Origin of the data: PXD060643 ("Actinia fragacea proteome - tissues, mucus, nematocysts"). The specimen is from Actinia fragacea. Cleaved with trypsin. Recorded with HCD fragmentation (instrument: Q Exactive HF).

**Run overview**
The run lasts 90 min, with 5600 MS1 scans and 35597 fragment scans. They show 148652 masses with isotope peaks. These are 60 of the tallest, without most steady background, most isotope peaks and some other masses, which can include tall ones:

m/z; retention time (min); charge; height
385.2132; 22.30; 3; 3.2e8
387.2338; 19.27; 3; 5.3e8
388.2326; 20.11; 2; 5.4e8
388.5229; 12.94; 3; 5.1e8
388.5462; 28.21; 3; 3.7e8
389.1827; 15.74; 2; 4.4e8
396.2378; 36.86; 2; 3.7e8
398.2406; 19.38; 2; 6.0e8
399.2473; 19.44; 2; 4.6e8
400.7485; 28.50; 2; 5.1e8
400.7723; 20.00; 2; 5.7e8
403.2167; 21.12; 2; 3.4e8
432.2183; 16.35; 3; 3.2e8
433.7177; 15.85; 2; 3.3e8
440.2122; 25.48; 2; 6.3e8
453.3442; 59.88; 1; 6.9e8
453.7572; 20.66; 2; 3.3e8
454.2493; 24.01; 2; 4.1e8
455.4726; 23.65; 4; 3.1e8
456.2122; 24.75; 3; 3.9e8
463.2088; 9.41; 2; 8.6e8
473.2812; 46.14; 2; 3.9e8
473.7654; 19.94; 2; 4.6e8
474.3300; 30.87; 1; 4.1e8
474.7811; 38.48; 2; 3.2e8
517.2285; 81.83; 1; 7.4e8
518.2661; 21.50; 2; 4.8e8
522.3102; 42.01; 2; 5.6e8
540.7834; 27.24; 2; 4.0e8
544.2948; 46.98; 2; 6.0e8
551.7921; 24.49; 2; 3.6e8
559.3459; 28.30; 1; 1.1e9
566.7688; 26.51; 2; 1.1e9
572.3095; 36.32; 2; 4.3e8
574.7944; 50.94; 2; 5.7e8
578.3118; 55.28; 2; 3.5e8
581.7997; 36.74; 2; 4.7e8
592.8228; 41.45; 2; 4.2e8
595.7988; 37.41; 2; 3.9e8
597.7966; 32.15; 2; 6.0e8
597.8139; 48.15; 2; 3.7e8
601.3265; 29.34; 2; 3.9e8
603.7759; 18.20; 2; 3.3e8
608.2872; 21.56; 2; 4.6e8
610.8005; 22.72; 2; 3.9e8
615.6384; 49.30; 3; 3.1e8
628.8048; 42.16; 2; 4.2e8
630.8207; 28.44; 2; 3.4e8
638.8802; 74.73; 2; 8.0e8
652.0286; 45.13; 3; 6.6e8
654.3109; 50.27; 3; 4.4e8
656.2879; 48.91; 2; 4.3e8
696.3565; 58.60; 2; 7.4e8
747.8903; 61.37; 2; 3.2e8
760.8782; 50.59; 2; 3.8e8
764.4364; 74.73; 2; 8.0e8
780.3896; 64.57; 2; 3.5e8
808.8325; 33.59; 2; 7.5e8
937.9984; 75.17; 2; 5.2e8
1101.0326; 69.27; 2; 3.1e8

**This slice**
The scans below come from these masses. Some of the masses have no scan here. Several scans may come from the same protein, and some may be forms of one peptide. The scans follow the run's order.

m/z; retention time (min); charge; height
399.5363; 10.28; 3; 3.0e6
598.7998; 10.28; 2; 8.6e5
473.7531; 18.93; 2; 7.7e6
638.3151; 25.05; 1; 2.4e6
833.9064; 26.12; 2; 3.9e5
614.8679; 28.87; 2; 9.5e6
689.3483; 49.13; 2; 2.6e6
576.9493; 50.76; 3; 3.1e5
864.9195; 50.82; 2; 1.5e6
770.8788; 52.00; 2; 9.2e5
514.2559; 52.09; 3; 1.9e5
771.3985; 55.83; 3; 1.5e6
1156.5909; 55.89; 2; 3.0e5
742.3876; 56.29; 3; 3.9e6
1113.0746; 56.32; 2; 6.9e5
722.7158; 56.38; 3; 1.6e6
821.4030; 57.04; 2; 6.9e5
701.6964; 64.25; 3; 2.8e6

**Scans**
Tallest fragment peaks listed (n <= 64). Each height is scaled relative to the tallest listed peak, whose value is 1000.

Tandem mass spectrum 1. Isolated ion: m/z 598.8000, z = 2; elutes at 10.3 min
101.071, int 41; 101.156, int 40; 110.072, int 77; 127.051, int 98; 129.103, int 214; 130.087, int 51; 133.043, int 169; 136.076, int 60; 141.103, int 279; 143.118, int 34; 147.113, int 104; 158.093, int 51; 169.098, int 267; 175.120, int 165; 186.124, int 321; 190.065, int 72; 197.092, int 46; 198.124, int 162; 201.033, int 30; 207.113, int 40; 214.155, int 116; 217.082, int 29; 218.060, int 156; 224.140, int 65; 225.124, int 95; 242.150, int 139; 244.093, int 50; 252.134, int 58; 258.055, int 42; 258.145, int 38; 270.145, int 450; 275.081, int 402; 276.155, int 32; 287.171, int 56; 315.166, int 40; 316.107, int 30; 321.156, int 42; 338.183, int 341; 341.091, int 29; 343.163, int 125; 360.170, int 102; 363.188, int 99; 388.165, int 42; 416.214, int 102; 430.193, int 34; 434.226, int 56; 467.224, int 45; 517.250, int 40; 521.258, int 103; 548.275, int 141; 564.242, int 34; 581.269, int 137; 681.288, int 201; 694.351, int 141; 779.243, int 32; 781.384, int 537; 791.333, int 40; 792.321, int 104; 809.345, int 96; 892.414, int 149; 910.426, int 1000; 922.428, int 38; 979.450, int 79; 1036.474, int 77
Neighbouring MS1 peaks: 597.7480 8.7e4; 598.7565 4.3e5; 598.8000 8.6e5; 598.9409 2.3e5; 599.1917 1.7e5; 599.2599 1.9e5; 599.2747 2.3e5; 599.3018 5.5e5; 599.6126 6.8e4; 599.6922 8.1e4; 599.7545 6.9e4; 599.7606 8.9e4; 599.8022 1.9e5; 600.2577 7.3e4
Best hit: TK(+57.02)ESINEYR (prob. 0.90)
Fragment annotation:
* 136.08 = imm. Y
* 158.09 = y1-NH3
* 175.12 = y1
* 217.08 = ES internal
* 244.09 = NE internal
* 270.15 = b2-NH3
* 287.17 = b2
* 315.17 = K(+57.02)E internal
* 321.16 = y2-NH3
* 338.18 = y2
* 416.21 = b3
* 467.22 = y3
* 548.28 = y8²⁺
* 564.24 = y4-NH3
* 581.27 = y4
* 694.35 = y5
* 781.38 = y6
* 892.41 = y7-H2O
* 910.43 = y7

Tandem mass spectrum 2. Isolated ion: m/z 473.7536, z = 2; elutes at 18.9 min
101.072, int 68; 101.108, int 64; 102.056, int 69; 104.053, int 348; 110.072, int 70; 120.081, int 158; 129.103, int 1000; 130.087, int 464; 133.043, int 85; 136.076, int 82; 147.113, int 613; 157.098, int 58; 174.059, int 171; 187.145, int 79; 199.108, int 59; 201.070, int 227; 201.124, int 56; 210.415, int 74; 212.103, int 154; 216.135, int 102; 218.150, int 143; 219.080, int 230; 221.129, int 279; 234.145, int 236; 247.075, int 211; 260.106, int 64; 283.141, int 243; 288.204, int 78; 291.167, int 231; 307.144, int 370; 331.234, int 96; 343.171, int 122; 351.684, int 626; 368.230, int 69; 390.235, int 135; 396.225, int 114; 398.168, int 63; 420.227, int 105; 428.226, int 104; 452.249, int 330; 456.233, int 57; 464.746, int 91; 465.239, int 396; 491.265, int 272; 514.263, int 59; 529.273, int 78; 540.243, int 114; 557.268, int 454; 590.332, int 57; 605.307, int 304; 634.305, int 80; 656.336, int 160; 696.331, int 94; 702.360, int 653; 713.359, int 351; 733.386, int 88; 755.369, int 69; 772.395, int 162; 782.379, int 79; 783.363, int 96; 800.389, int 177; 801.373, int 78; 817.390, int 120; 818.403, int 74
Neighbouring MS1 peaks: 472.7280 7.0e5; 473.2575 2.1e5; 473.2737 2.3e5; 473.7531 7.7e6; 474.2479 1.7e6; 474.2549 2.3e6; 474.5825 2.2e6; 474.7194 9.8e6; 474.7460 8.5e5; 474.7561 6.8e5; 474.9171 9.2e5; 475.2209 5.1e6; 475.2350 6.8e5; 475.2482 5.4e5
Best hit: (+43.01)-LRDEVGSK (prob. 0.90)
Fragment annotation:
* 101.11 = imm. K
* 102.06 = imm. E
* 129.10 = a1
* 130.09 = y1-NH3
* 147.11 = y1
* 157.10 = b1
* 216.14 = y2-H2O
* 234.15 = y2
* 291.17 = y3
* 390.24 = y4
* 428.23 = b3
* 464.75 = p-H2O²⁺
* 465.24 = p-NH3²⁺
* 529.27 = a4
* 540.24 = b4-NH3
* 557.27 = b4
* 634.31 = y6
* 656.34 = b5
* 696.33 = b6-NH3
* 713.36 = b6
* 772.40 = y7-H2O
* 782.38 = b7-H2O
* 783.36 = b7-NH3
* 800.39 = b7

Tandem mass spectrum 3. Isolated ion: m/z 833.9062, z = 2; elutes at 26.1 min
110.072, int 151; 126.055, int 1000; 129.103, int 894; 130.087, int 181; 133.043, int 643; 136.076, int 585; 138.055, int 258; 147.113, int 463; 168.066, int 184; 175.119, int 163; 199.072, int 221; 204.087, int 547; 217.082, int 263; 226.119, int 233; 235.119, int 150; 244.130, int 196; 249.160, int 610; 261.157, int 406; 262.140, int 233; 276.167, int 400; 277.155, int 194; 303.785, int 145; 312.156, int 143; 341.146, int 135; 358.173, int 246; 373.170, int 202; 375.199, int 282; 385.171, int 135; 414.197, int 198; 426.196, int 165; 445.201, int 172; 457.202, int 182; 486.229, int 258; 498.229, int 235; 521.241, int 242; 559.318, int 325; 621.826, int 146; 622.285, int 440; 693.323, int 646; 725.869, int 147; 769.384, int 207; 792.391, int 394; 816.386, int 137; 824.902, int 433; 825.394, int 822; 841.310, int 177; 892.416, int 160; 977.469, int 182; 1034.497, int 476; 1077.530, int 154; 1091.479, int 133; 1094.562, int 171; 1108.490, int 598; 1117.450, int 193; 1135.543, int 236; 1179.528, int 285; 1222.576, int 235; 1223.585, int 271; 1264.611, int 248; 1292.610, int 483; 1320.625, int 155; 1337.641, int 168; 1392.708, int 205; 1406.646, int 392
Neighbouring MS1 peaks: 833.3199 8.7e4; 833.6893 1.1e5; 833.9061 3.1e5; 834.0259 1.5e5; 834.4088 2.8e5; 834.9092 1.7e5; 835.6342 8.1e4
Best hit: ESINEYRTDALNNK (prob. 0.99)
Fragment annotation:
* 129.10 = y1-H2O
* 130.09 = y1-NH3
* 136.08 = imm. Y
* 147.11 = y1
* 199.07 = b2-H2O
* 217.08 = b2
* 244.13 = y2-NH3
* 261.16 = y2
* 312.16 = b3-H2O
* 358.17 = y3-NH3
* 375.20 = y3
* 414.20 = DALN internal
* 426.20 = b4-H2O
* 559.32 = y5
* 725.87 = y12²⁺
* 769.38 = y13²⁺
* 824.90 = p-H2O²⁺
* 825.39 = p-NH3²⁺
* 892.42 = b7
* 1077.53 = y9-NH3
* 1094.56 = y9
* 1108.49 = b9
* 1179.53 = b10
* 1264.61 = a11
* 1292.61 = b11
* 1320.63 = y11-NH3
* 1337.64 = y11
* 1406.65 = b12

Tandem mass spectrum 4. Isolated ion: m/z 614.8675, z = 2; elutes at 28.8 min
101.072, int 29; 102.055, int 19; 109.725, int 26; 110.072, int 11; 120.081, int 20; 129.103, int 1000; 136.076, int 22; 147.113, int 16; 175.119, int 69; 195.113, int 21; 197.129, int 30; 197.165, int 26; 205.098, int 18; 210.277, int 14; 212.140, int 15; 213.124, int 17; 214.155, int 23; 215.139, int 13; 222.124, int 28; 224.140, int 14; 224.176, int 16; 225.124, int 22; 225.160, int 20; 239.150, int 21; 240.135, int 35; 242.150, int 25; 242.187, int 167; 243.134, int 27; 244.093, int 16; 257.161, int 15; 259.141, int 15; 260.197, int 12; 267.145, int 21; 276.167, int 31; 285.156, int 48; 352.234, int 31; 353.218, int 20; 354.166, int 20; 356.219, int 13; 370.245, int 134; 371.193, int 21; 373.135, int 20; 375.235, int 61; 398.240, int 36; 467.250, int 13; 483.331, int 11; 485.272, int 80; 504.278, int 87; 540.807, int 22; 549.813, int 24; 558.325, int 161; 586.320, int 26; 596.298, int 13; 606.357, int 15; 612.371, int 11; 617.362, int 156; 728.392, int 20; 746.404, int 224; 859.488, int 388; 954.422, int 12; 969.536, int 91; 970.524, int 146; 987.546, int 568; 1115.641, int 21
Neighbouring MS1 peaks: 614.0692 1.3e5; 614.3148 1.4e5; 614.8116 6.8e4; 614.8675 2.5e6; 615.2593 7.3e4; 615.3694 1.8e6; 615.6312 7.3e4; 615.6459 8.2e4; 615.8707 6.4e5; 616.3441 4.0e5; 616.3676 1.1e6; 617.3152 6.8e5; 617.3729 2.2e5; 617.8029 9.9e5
Best hit: IKQLEVE(+14.02)VTR (prob. 0.40); else IKQLE(+14.02)VEVTR (prob. 0.05)
The peaks do not settle the modification site.
Fragment annotation for the first candidate:
* 101.07 = imm. Q
* 102.06 = imm. E
* 175.12 = y1
* 214.16 = QL-CO internal
* 215.14 = LE-CO internal
* 224.18 = b2-H2O
* 225.12 = LE-H2O internal
* 225.16 = b2-NH3
* 242.15 = QL internal
* 242.19 = b2
* 243.13 = LE internal
* 257.16 = KQ internal
* 259.14 = y2-NH3
* 276.17 = y2
* 352.23 = b3-H2O
* 353.22 = b3-NH3
* 370.25 = b3
* 371.19 = QLE internal
* 375.24 = y3
* 483.33 = b4
* 485.27 = y8-H2O²⁺
* 549.81 = y9-NH3²⁺
* 558.33 = y9²⁺
* 606.36 = p-NH3²⁺
* 612.37 = b5
* 617.36 = y5
* 728.39 = y6-H2O
* 746.40 = y6
* 859.49 = y7
* 969.54 = y8-H2O
* 970.52 = y8-NH3
* 987.55 = y8
* 1115.64 = y9

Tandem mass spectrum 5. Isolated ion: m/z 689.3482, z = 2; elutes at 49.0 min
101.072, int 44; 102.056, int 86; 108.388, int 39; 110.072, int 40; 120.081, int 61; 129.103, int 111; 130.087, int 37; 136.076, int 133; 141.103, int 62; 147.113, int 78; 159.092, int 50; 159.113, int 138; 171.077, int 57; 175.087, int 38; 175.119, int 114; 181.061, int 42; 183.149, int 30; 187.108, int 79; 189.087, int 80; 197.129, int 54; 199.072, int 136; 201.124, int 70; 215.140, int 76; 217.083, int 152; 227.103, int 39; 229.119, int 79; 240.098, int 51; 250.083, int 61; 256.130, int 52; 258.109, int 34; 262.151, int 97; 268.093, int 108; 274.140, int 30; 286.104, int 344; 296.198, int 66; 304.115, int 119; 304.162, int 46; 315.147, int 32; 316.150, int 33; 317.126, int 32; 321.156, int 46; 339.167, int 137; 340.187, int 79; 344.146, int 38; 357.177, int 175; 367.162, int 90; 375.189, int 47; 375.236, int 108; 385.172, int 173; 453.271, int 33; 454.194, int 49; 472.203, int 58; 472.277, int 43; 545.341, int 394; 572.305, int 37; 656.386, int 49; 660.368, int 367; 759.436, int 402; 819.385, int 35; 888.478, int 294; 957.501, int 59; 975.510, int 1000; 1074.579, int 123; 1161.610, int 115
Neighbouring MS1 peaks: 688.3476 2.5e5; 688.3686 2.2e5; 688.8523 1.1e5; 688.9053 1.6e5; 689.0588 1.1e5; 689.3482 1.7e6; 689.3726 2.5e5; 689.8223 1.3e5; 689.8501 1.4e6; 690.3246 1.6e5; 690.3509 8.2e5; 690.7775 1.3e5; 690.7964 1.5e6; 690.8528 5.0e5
Best hit: ESSVSEVDGLLSR (prob. 0.99)
Fragment annotation:
* 102.06 = a1
* 159.11 = SV-CO internal
* 175.12 = y1
* 187.11 = SV internal
* 189.09 = a2
* 199.07 = b2-H2O
* 201.12 = LS internal
* 217.08 = b2
* 229.12 = EV internal
* 256.13 = SSV-H2O internal
* 262.15 = y2
* 274.14 = SSV internal
* 286.10 = b3-H2O
* 304.12 = b3
* 316.15 = VSE internal
* 344.15 = EVD internal
* 375.24 = y3
* 385.17 = b4-H2O
* 472.20 = b5-H2O
* 545.34 = y5
* 572.31 = y11-H2O²⁺
* 660.37 = y6
* 759.44 = y7
* 888.48 = y8
* 957.50 = y9-H2O
* 975.51 = y9
* 1074.58 = y10
* 1161.61 = y11

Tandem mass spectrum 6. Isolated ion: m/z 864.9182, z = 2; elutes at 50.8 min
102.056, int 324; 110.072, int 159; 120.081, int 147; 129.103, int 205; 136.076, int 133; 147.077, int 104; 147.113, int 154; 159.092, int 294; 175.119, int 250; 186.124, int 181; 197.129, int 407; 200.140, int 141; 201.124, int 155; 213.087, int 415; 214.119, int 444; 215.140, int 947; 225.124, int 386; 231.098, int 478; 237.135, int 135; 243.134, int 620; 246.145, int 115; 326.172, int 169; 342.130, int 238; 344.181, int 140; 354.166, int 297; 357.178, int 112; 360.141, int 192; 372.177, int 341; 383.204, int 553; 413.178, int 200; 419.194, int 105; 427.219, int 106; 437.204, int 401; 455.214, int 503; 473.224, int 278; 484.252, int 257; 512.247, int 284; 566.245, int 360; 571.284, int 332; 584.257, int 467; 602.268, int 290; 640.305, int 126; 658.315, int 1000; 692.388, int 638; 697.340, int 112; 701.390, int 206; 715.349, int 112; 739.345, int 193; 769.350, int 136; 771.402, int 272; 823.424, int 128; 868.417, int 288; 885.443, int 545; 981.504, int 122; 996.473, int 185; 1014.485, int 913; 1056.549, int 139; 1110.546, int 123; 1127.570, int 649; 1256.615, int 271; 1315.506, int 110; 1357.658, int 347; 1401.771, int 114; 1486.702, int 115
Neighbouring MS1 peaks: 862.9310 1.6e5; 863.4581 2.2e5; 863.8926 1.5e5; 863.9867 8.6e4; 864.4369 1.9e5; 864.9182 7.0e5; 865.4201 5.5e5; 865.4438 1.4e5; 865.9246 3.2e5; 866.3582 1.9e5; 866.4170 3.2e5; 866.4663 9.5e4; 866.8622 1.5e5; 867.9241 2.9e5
Best hit: ELETEIENISSTHVQ (prob. 0.99)
Fragment annotation:
* 102.06 = a1
* 110.07 = imm. H
* 147.08 = y1
* 201.12 = IS internal
* 213.09 = ET-H2O internal
* 215.14 = a2
* 225.12 = b2-H2O
* 231.10 = ET internal
* 237.14 = HV internal
* 243.13 = b2
* 246.15 = y2
* 342.13 = ETE-H2O internal
* 344.18 = a3
* 354.17 = b3-H2O
* 357.18 = IEN internal
* 360.14 = ETE internal
* 372.18 = b3
* 383.20 = y3
* 413.18 = SSTH internal
* 455.21 = b4-H2O
* 473.22 = b4
* 484.25 = y4
* 571.28 = y5
* 584.26 = b5-H2O
* 602.27 = b5
* 640.31 = y6-H2O
* 658.32 = y6
* 697.34 = b6-H2O
* 715.35 = b6
* 771.40 = y7
* 868.42 = y8-NH3
* 885.44 = y8
* 996.47 = y9-H2O
* 1014.49 = y9
* 1110.55 = y10-NH3
* 1127.57 = y10
* 1256.62 = y11
* 1357.66 = y12
* 1486.70 = y13

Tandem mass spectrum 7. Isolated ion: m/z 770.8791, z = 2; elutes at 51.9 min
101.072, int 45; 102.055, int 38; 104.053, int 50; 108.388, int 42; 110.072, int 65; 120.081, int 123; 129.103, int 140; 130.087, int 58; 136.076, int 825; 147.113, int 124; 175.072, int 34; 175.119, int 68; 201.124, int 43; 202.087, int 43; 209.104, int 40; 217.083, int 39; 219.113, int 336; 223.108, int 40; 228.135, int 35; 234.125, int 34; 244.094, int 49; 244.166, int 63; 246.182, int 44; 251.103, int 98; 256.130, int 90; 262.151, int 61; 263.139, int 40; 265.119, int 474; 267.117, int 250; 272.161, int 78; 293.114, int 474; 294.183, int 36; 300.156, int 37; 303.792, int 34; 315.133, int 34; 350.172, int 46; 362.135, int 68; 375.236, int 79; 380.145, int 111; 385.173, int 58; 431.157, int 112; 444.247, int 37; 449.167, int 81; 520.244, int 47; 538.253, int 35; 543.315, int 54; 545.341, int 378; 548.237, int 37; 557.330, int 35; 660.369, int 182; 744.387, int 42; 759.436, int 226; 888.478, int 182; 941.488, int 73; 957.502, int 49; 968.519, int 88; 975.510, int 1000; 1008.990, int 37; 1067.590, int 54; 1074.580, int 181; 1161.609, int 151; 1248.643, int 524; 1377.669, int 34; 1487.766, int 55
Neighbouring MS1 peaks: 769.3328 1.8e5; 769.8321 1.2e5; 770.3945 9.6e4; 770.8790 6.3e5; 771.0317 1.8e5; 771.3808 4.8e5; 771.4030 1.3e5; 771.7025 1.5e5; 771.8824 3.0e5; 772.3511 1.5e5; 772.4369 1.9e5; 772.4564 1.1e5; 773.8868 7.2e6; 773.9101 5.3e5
Against scan 5, the neutral mass is about 163.06 Da heavier. The peaks in common include that scan's y3, y5, y6, y7, y8, y9, y10 and y11. Moved by the same mass: that scan's b2 to 380.15 (b3 here).
Best hit: YESSVSEVDGLLSR (prob. 0.99)
Fragment annotation:
* 102.06 = imm. E
* 136.08 = imm. Y
* 175.07 = SS internal
* 175.12 = y1
* 201.12 = LS internal
* 217.08 = ES internal
* 262.15 = y2
* 265.12 = a2
* 293.11 = b2
* 362.14 = b3-H2O
* 375.24 = y3
* 380.15 = b3
* 449.17 = b4-H2O
* 545.34 = y5
* 548.24 = b5-H2O
* 660.37 = y6
* 759.44 = y7
* 888.48 = y8
* 957.50 = y9-H2O
* 975.51 = y9
* 1074.58 = y10
* 1161.61 = y11
* 1248.64 = y12

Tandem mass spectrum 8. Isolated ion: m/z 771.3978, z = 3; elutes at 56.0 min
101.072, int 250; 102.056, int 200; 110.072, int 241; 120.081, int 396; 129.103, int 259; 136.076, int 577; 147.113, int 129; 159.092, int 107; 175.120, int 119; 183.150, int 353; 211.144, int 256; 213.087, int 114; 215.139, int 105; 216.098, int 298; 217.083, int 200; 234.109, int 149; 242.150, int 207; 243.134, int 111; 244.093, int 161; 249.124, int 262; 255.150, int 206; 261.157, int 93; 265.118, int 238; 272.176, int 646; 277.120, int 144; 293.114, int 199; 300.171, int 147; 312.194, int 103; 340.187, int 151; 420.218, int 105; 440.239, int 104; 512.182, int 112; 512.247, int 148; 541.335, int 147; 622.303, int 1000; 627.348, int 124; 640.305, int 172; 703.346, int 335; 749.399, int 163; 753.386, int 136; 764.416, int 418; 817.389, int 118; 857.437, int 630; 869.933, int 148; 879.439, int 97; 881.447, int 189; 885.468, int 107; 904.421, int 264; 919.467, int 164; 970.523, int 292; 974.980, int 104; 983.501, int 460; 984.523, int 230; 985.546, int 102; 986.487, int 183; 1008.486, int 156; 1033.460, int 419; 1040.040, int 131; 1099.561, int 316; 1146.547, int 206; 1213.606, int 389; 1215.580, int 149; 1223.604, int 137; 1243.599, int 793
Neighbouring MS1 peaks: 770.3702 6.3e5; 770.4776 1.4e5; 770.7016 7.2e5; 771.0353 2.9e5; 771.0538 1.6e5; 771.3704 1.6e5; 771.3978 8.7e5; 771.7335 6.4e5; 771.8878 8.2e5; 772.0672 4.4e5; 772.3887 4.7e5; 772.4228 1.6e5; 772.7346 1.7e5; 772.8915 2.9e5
Best hit: VRELETEIENISSTHVQLQS (prob. 0.99)
Fragment annotation:
* 101.07 = imm. Q
* 102.06 = imm. E
* 110.07 = imm. H
* 216.10 = y2-H2O
* 217.08 = y2-NH3
* 234.11 = y2
* 420.22 = b7-H2O²⁺
* 627.35 = b5
* 857.44 = b7
* 869.93 = b15²⁺
* 881.45 = y8-H2O
* 919.47 = b16²⁺
* 970.52 = b8
* 974.98 = b17-NH3²⁺
* 983.50 = b17²⁺
* 986.49 = y9
* 1040.04 = b18²⁺
* 1099.56 = b9
* 1213.61 = b10

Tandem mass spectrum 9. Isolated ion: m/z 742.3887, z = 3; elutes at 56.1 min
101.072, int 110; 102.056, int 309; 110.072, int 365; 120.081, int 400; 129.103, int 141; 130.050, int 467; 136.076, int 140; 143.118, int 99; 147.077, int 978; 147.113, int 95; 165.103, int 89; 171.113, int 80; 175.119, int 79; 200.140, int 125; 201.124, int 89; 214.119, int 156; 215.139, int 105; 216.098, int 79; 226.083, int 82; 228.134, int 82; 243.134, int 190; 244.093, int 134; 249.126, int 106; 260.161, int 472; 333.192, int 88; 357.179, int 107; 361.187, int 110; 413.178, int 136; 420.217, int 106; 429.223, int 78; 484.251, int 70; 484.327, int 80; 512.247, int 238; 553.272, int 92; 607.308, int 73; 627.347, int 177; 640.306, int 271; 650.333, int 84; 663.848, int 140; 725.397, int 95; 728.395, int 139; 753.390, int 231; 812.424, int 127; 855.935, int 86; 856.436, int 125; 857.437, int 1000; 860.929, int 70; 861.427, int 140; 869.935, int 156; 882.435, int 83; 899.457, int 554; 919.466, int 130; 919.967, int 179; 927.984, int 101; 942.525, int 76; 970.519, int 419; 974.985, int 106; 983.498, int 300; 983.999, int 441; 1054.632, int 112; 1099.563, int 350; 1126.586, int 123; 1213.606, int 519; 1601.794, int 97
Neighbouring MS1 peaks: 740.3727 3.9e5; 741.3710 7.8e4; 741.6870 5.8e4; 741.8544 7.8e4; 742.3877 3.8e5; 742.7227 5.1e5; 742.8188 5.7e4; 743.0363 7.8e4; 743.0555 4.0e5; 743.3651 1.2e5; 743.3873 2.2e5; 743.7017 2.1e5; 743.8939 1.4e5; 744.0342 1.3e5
Compared with scan 8, this peptide measures about 87.03 Da lighter. Shared peaks include scan 8's b5, b7, b8, b9, b10, b15²⁺, b16²⁺ and b17²⁺. Moved by the same mass: scan 8's y2 to 147.08 (y1 here), y9 to 899.46 (y8 here).
Best hit: VRELETEIENISSTHVQLQ (prob. 0.99)
Fragment annotation:
* 101.07 = imm. Q
* 102.06 = imm. E
* 110.07 = imm. H
* 130.05 = y1-NH3
* 147.08 = y1
* 200.14 = NI-CO internal
* 201.12 = IS internal
* 216.10 = EN-CO internal
* 226.08 = EN-H2O internal
* 228.13 = NI internal
* 243.13 = y2-NH3
* 244.09 = EN internal
* 260.16 = y2
* 357.18 = IEN internal
* 413.18 = SSTH internal
* 420.22 = b7-H2O²⁺
* 429.22 = b7²⁺
* 607.31 = b10²⁺
* 627.35 = b5
* 663.85 = b11²⁺
* 725.40 = y6
* 728.40 = b6
* 812.42 = y7
* 857.44 = b7
* 860.93 = b15-H2O²⁺
* 861.43 = b15-NH3²⁺
* 869.94 = b15²⁺
* 882.44 = y8-NH3
* 899.46 = y8
* 919.47 = b16²⁺
* 919.97 = b16²⁺+i
* 942.53 = a8
* 970.52 = b8
* 974.99 = b17-NH3²⁺
* 983.50 = b17²⁺
* 984.00 = b17²⁺+i
* 1099.56 = b9
* 1126.59 = y10
* 1213.61 = b10
* 1601.79 = b14

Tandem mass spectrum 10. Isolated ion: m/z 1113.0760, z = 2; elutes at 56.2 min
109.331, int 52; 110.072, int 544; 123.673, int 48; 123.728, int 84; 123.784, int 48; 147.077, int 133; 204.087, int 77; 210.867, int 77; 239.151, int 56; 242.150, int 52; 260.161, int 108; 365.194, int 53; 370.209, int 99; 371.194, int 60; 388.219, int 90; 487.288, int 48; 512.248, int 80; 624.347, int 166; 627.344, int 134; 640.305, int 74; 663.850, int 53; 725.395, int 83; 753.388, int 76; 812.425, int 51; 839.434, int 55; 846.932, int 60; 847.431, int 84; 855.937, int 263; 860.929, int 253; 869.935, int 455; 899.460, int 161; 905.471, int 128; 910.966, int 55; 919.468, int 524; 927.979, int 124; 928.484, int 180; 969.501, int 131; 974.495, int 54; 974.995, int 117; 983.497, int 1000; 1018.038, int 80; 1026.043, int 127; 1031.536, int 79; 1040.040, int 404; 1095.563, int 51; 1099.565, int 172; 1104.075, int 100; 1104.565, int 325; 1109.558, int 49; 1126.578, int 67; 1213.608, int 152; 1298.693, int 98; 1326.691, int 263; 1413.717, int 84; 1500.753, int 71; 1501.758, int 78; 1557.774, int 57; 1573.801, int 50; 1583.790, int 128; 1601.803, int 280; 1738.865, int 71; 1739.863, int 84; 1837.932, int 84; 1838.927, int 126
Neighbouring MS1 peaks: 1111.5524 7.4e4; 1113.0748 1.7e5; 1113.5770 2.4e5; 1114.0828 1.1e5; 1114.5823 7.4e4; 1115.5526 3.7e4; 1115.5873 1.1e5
Same neutral mass as scan 9, in a different charge state and at about the same time. The peaks in common include that scan's b16²⁺, b17²⁺, y1, y2, y6, y7, y8 and y10.
Best hit: VRELETEIENISSTHVQLQ (prob. 0.99)
Fragment annotation:
* 110.07 = imm. H
* 147.08 = y1
* 239.15 = b2-NH3
* 242.15 = y2-H2O
* 260.16 = y2
* 365.19 = HVQ internal
* 370.21 = y3-H2O
* 371.19 = y3-NH3
* 388.22 = y3
* 487.29 = y4
* 624.35 = y5
* 627.34 = b5
* 663.85 = b11²⁺
* 725.40 = y6
* 812.43 = y7
* 839.43 = b7-H2O
* 860.93 = b15-H2O²⁺
* 869.94 = b15²⁺
* 899.46 = y8
* 919.47 = b16²⁺
* 974.50 = b17-H2O²⁺
* 975.00 = b17-H2O²⁺+i
* 983.50 = b17²⁺
* 1031.54 = b18-NH3²⁺
* 1040.04 = b18²⁺
* 1099.57 = b9
* 1104.08 = p-H2O²⁺
* 1104.57 = p-NH3²⁺
* 1109.56 = y10-NH3
* 1126.58 = y10
* 1213.61 = b10
* 1298.69 = a11
* 1326.69 = b11
* 1413.72 = b12
* 1500.75 = b13
* 1501.76 = b13+i
* 1573.80 = a14
* 1583.79 = b14-H2O
* 1601.80 = b14
* 1738.87 = b15
* 1739.86 = b15+i
* 1837.93 = b16
* 1838.93 = b16+i

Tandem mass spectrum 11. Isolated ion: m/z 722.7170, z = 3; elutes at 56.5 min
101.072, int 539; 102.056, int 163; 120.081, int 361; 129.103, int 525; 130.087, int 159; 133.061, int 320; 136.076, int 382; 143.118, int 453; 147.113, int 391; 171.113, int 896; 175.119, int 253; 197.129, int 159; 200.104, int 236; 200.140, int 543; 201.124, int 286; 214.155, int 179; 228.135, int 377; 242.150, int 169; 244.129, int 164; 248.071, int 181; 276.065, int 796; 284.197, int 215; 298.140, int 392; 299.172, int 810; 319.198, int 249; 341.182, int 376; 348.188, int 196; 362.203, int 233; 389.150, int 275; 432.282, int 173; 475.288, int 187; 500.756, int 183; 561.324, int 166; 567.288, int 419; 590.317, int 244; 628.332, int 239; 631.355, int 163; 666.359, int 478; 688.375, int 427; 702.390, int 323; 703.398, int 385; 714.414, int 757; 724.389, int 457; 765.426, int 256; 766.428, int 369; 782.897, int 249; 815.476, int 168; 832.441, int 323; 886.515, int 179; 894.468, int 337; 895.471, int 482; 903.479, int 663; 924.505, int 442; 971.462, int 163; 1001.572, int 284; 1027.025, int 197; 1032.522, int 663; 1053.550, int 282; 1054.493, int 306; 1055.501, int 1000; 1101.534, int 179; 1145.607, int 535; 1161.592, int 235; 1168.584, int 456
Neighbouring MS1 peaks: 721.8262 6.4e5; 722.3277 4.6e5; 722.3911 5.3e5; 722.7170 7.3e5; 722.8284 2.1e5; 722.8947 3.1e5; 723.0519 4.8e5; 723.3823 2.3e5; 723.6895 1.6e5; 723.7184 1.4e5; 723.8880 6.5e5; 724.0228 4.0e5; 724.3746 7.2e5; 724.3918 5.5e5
Best hit: LGGTSAK(+57.02)VNDLESLYEITAK (prob. 0.55); else LGGTSAKVND(+57.02)LESLYEITAK (prob. 0.10)
The peaks do not settle the modification site.
Fragment annotation for the first candidate:
* 102.06 = imm. E
* 129.10 = y1-H2O
* 130.09 = y1-NH3
* 136.08 = imm. Y
* 143.12 = a2
* 147.11 = y1
* 171.11 = b2
* 200.14 = a3
* 201.12 = y2-NH3
* 228.14 = b3
* 319.20 = y3
* 432.28 = y4
* 500.76 = b10²⁺
* 561.32 = y5
* 724.39 = y6
* 924.51 = y8
* 1027.03 = y19²⁺
* 1053.55 = y9

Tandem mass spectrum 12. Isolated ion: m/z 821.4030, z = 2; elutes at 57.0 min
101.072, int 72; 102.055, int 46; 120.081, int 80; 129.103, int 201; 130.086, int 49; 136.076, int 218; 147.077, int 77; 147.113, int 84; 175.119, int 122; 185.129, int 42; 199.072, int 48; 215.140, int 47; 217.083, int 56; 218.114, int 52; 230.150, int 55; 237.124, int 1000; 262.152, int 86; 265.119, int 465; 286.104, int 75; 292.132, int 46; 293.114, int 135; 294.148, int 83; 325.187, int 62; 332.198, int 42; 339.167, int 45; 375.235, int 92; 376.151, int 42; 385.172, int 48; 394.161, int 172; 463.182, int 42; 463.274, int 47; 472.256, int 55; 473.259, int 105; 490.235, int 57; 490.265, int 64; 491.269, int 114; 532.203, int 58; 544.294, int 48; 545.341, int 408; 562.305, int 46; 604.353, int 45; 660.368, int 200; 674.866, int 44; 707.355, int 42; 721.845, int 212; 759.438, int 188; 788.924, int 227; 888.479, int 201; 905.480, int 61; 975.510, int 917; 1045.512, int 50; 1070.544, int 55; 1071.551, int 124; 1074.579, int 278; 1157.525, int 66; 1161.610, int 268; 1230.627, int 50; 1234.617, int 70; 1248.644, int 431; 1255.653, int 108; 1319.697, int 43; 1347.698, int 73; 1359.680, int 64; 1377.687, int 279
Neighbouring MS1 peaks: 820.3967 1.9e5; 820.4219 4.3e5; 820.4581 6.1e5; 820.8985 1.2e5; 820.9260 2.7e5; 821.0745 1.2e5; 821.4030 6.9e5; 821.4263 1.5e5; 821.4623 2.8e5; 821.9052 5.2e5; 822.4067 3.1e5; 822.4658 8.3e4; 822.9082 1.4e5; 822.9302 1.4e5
Against scan 7, the neutral mass is about 101.05 Da heavier. The peaks in common include scan 7's y5, y6, y7, y8, y9, y10, y11 and y12. Moved by the same mass: that scan's b2 to 394.16 (b3 here).
Best hit: TYESSVSEVDGLLSR (prob. 0.99)
Fragment annotation:
* 102.06 = imm. E
* 136.08 = imm. Y
* 175.12 = y1
* 199.07 = ES-H2O internal
* 217.08 = ES internal
* 237.12 = a2
* 262.15 = y2
* 265.12 = b2
* 293.11 = YE internal
* 375.24 = y3
* 376.15 = b3-H2O
* 394.16 = b3
* 463.18 = b4-H2O
* 545.34 = y5
* 660.37 = y6
* 759.44 = y7
* 888.48 = y8
* 975.51 = y9
* 1074.58 = y10
* 1161.61 = y11
* 1230.63 = y12-H2O
* 1248.64 = y12
* 1359.68 = y13-H2O
* 1377.69 = y13

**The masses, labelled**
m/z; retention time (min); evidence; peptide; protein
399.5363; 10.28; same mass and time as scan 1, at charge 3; TK(+57.02)ESINEYR; Major antigen-like (A0A6P8ILG1)
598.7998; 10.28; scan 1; TK(+57.02)ESINEYR; Major antigen-like (A0A6P8ILG1)
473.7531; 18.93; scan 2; (+43.01)-LRDEVGSK; Major antigen-like (A0A6P8ILG1)
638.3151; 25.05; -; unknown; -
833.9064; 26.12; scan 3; ESINEYRTDALNNK; Major antigen-like (A0A6P8ILG1)
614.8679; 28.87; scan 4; IKQLEVE(+14.02)VTR (only a guess); Major antigen-like (A0A6P8ILG1), if the peptide is right
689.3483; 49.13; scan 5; ESSVSEVDGLLSR; Major antigen-like (A0A6P8ILG1)
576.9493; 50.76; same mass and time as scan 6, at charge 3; ELETEIENISSTHVQ; Major antigen-like (A0A6P8ILG1)
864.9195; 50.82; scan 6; ELETEIENISSTHVQ; Major antigen-like (A0A6P8ILG1)
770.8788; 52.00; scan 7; YESSVSEVDGLLSR; Major antigen-like (A0A6P8ILG1)
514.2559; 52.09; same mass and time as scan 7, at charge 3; YESSVSEVDGLLSR; Major antigen-like (A0A6P8ILG1)
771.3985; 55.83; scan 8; VRELETEIENISSTHVQLQS; Major antigen-like (A0A6P8ILG1)
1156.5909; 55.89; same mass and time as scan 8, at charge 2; VRELETEIENISSTHVQLQS; Major antigen-like (A0A6P8ILG1)
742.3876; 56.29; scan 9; VRELETEIENISSTHVQLQ; Major antigen-like (A0A6P8ILG1)
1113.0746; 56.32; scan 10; VRELETEIENISSTHVQLQ; Major antigen-like (A0A6P8ILG1)
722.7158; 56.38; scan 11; LGGTSAK(+57.02)VNDLESLYEITAK (uncertain); Major antigen-like (A0A6P8ILG1), if the peptide is right
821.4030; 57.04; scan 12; TYESSVSEVDGLLSR; Major antigen-like (A0A6P8ILG1)
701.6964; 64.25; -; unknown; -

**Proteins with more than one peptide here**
- Scans 1, 2, 3, 5, 6, 7, 8, 9, 10 and 12: 9 peptides of Major antigen-like (LOC116302485, A0A6P8ILG1, Actinia tenebrosa). These scans cover residues 281-296, 302-309 and 418-452 of its 2835 residues. Scans 4 and 11 may belong here too.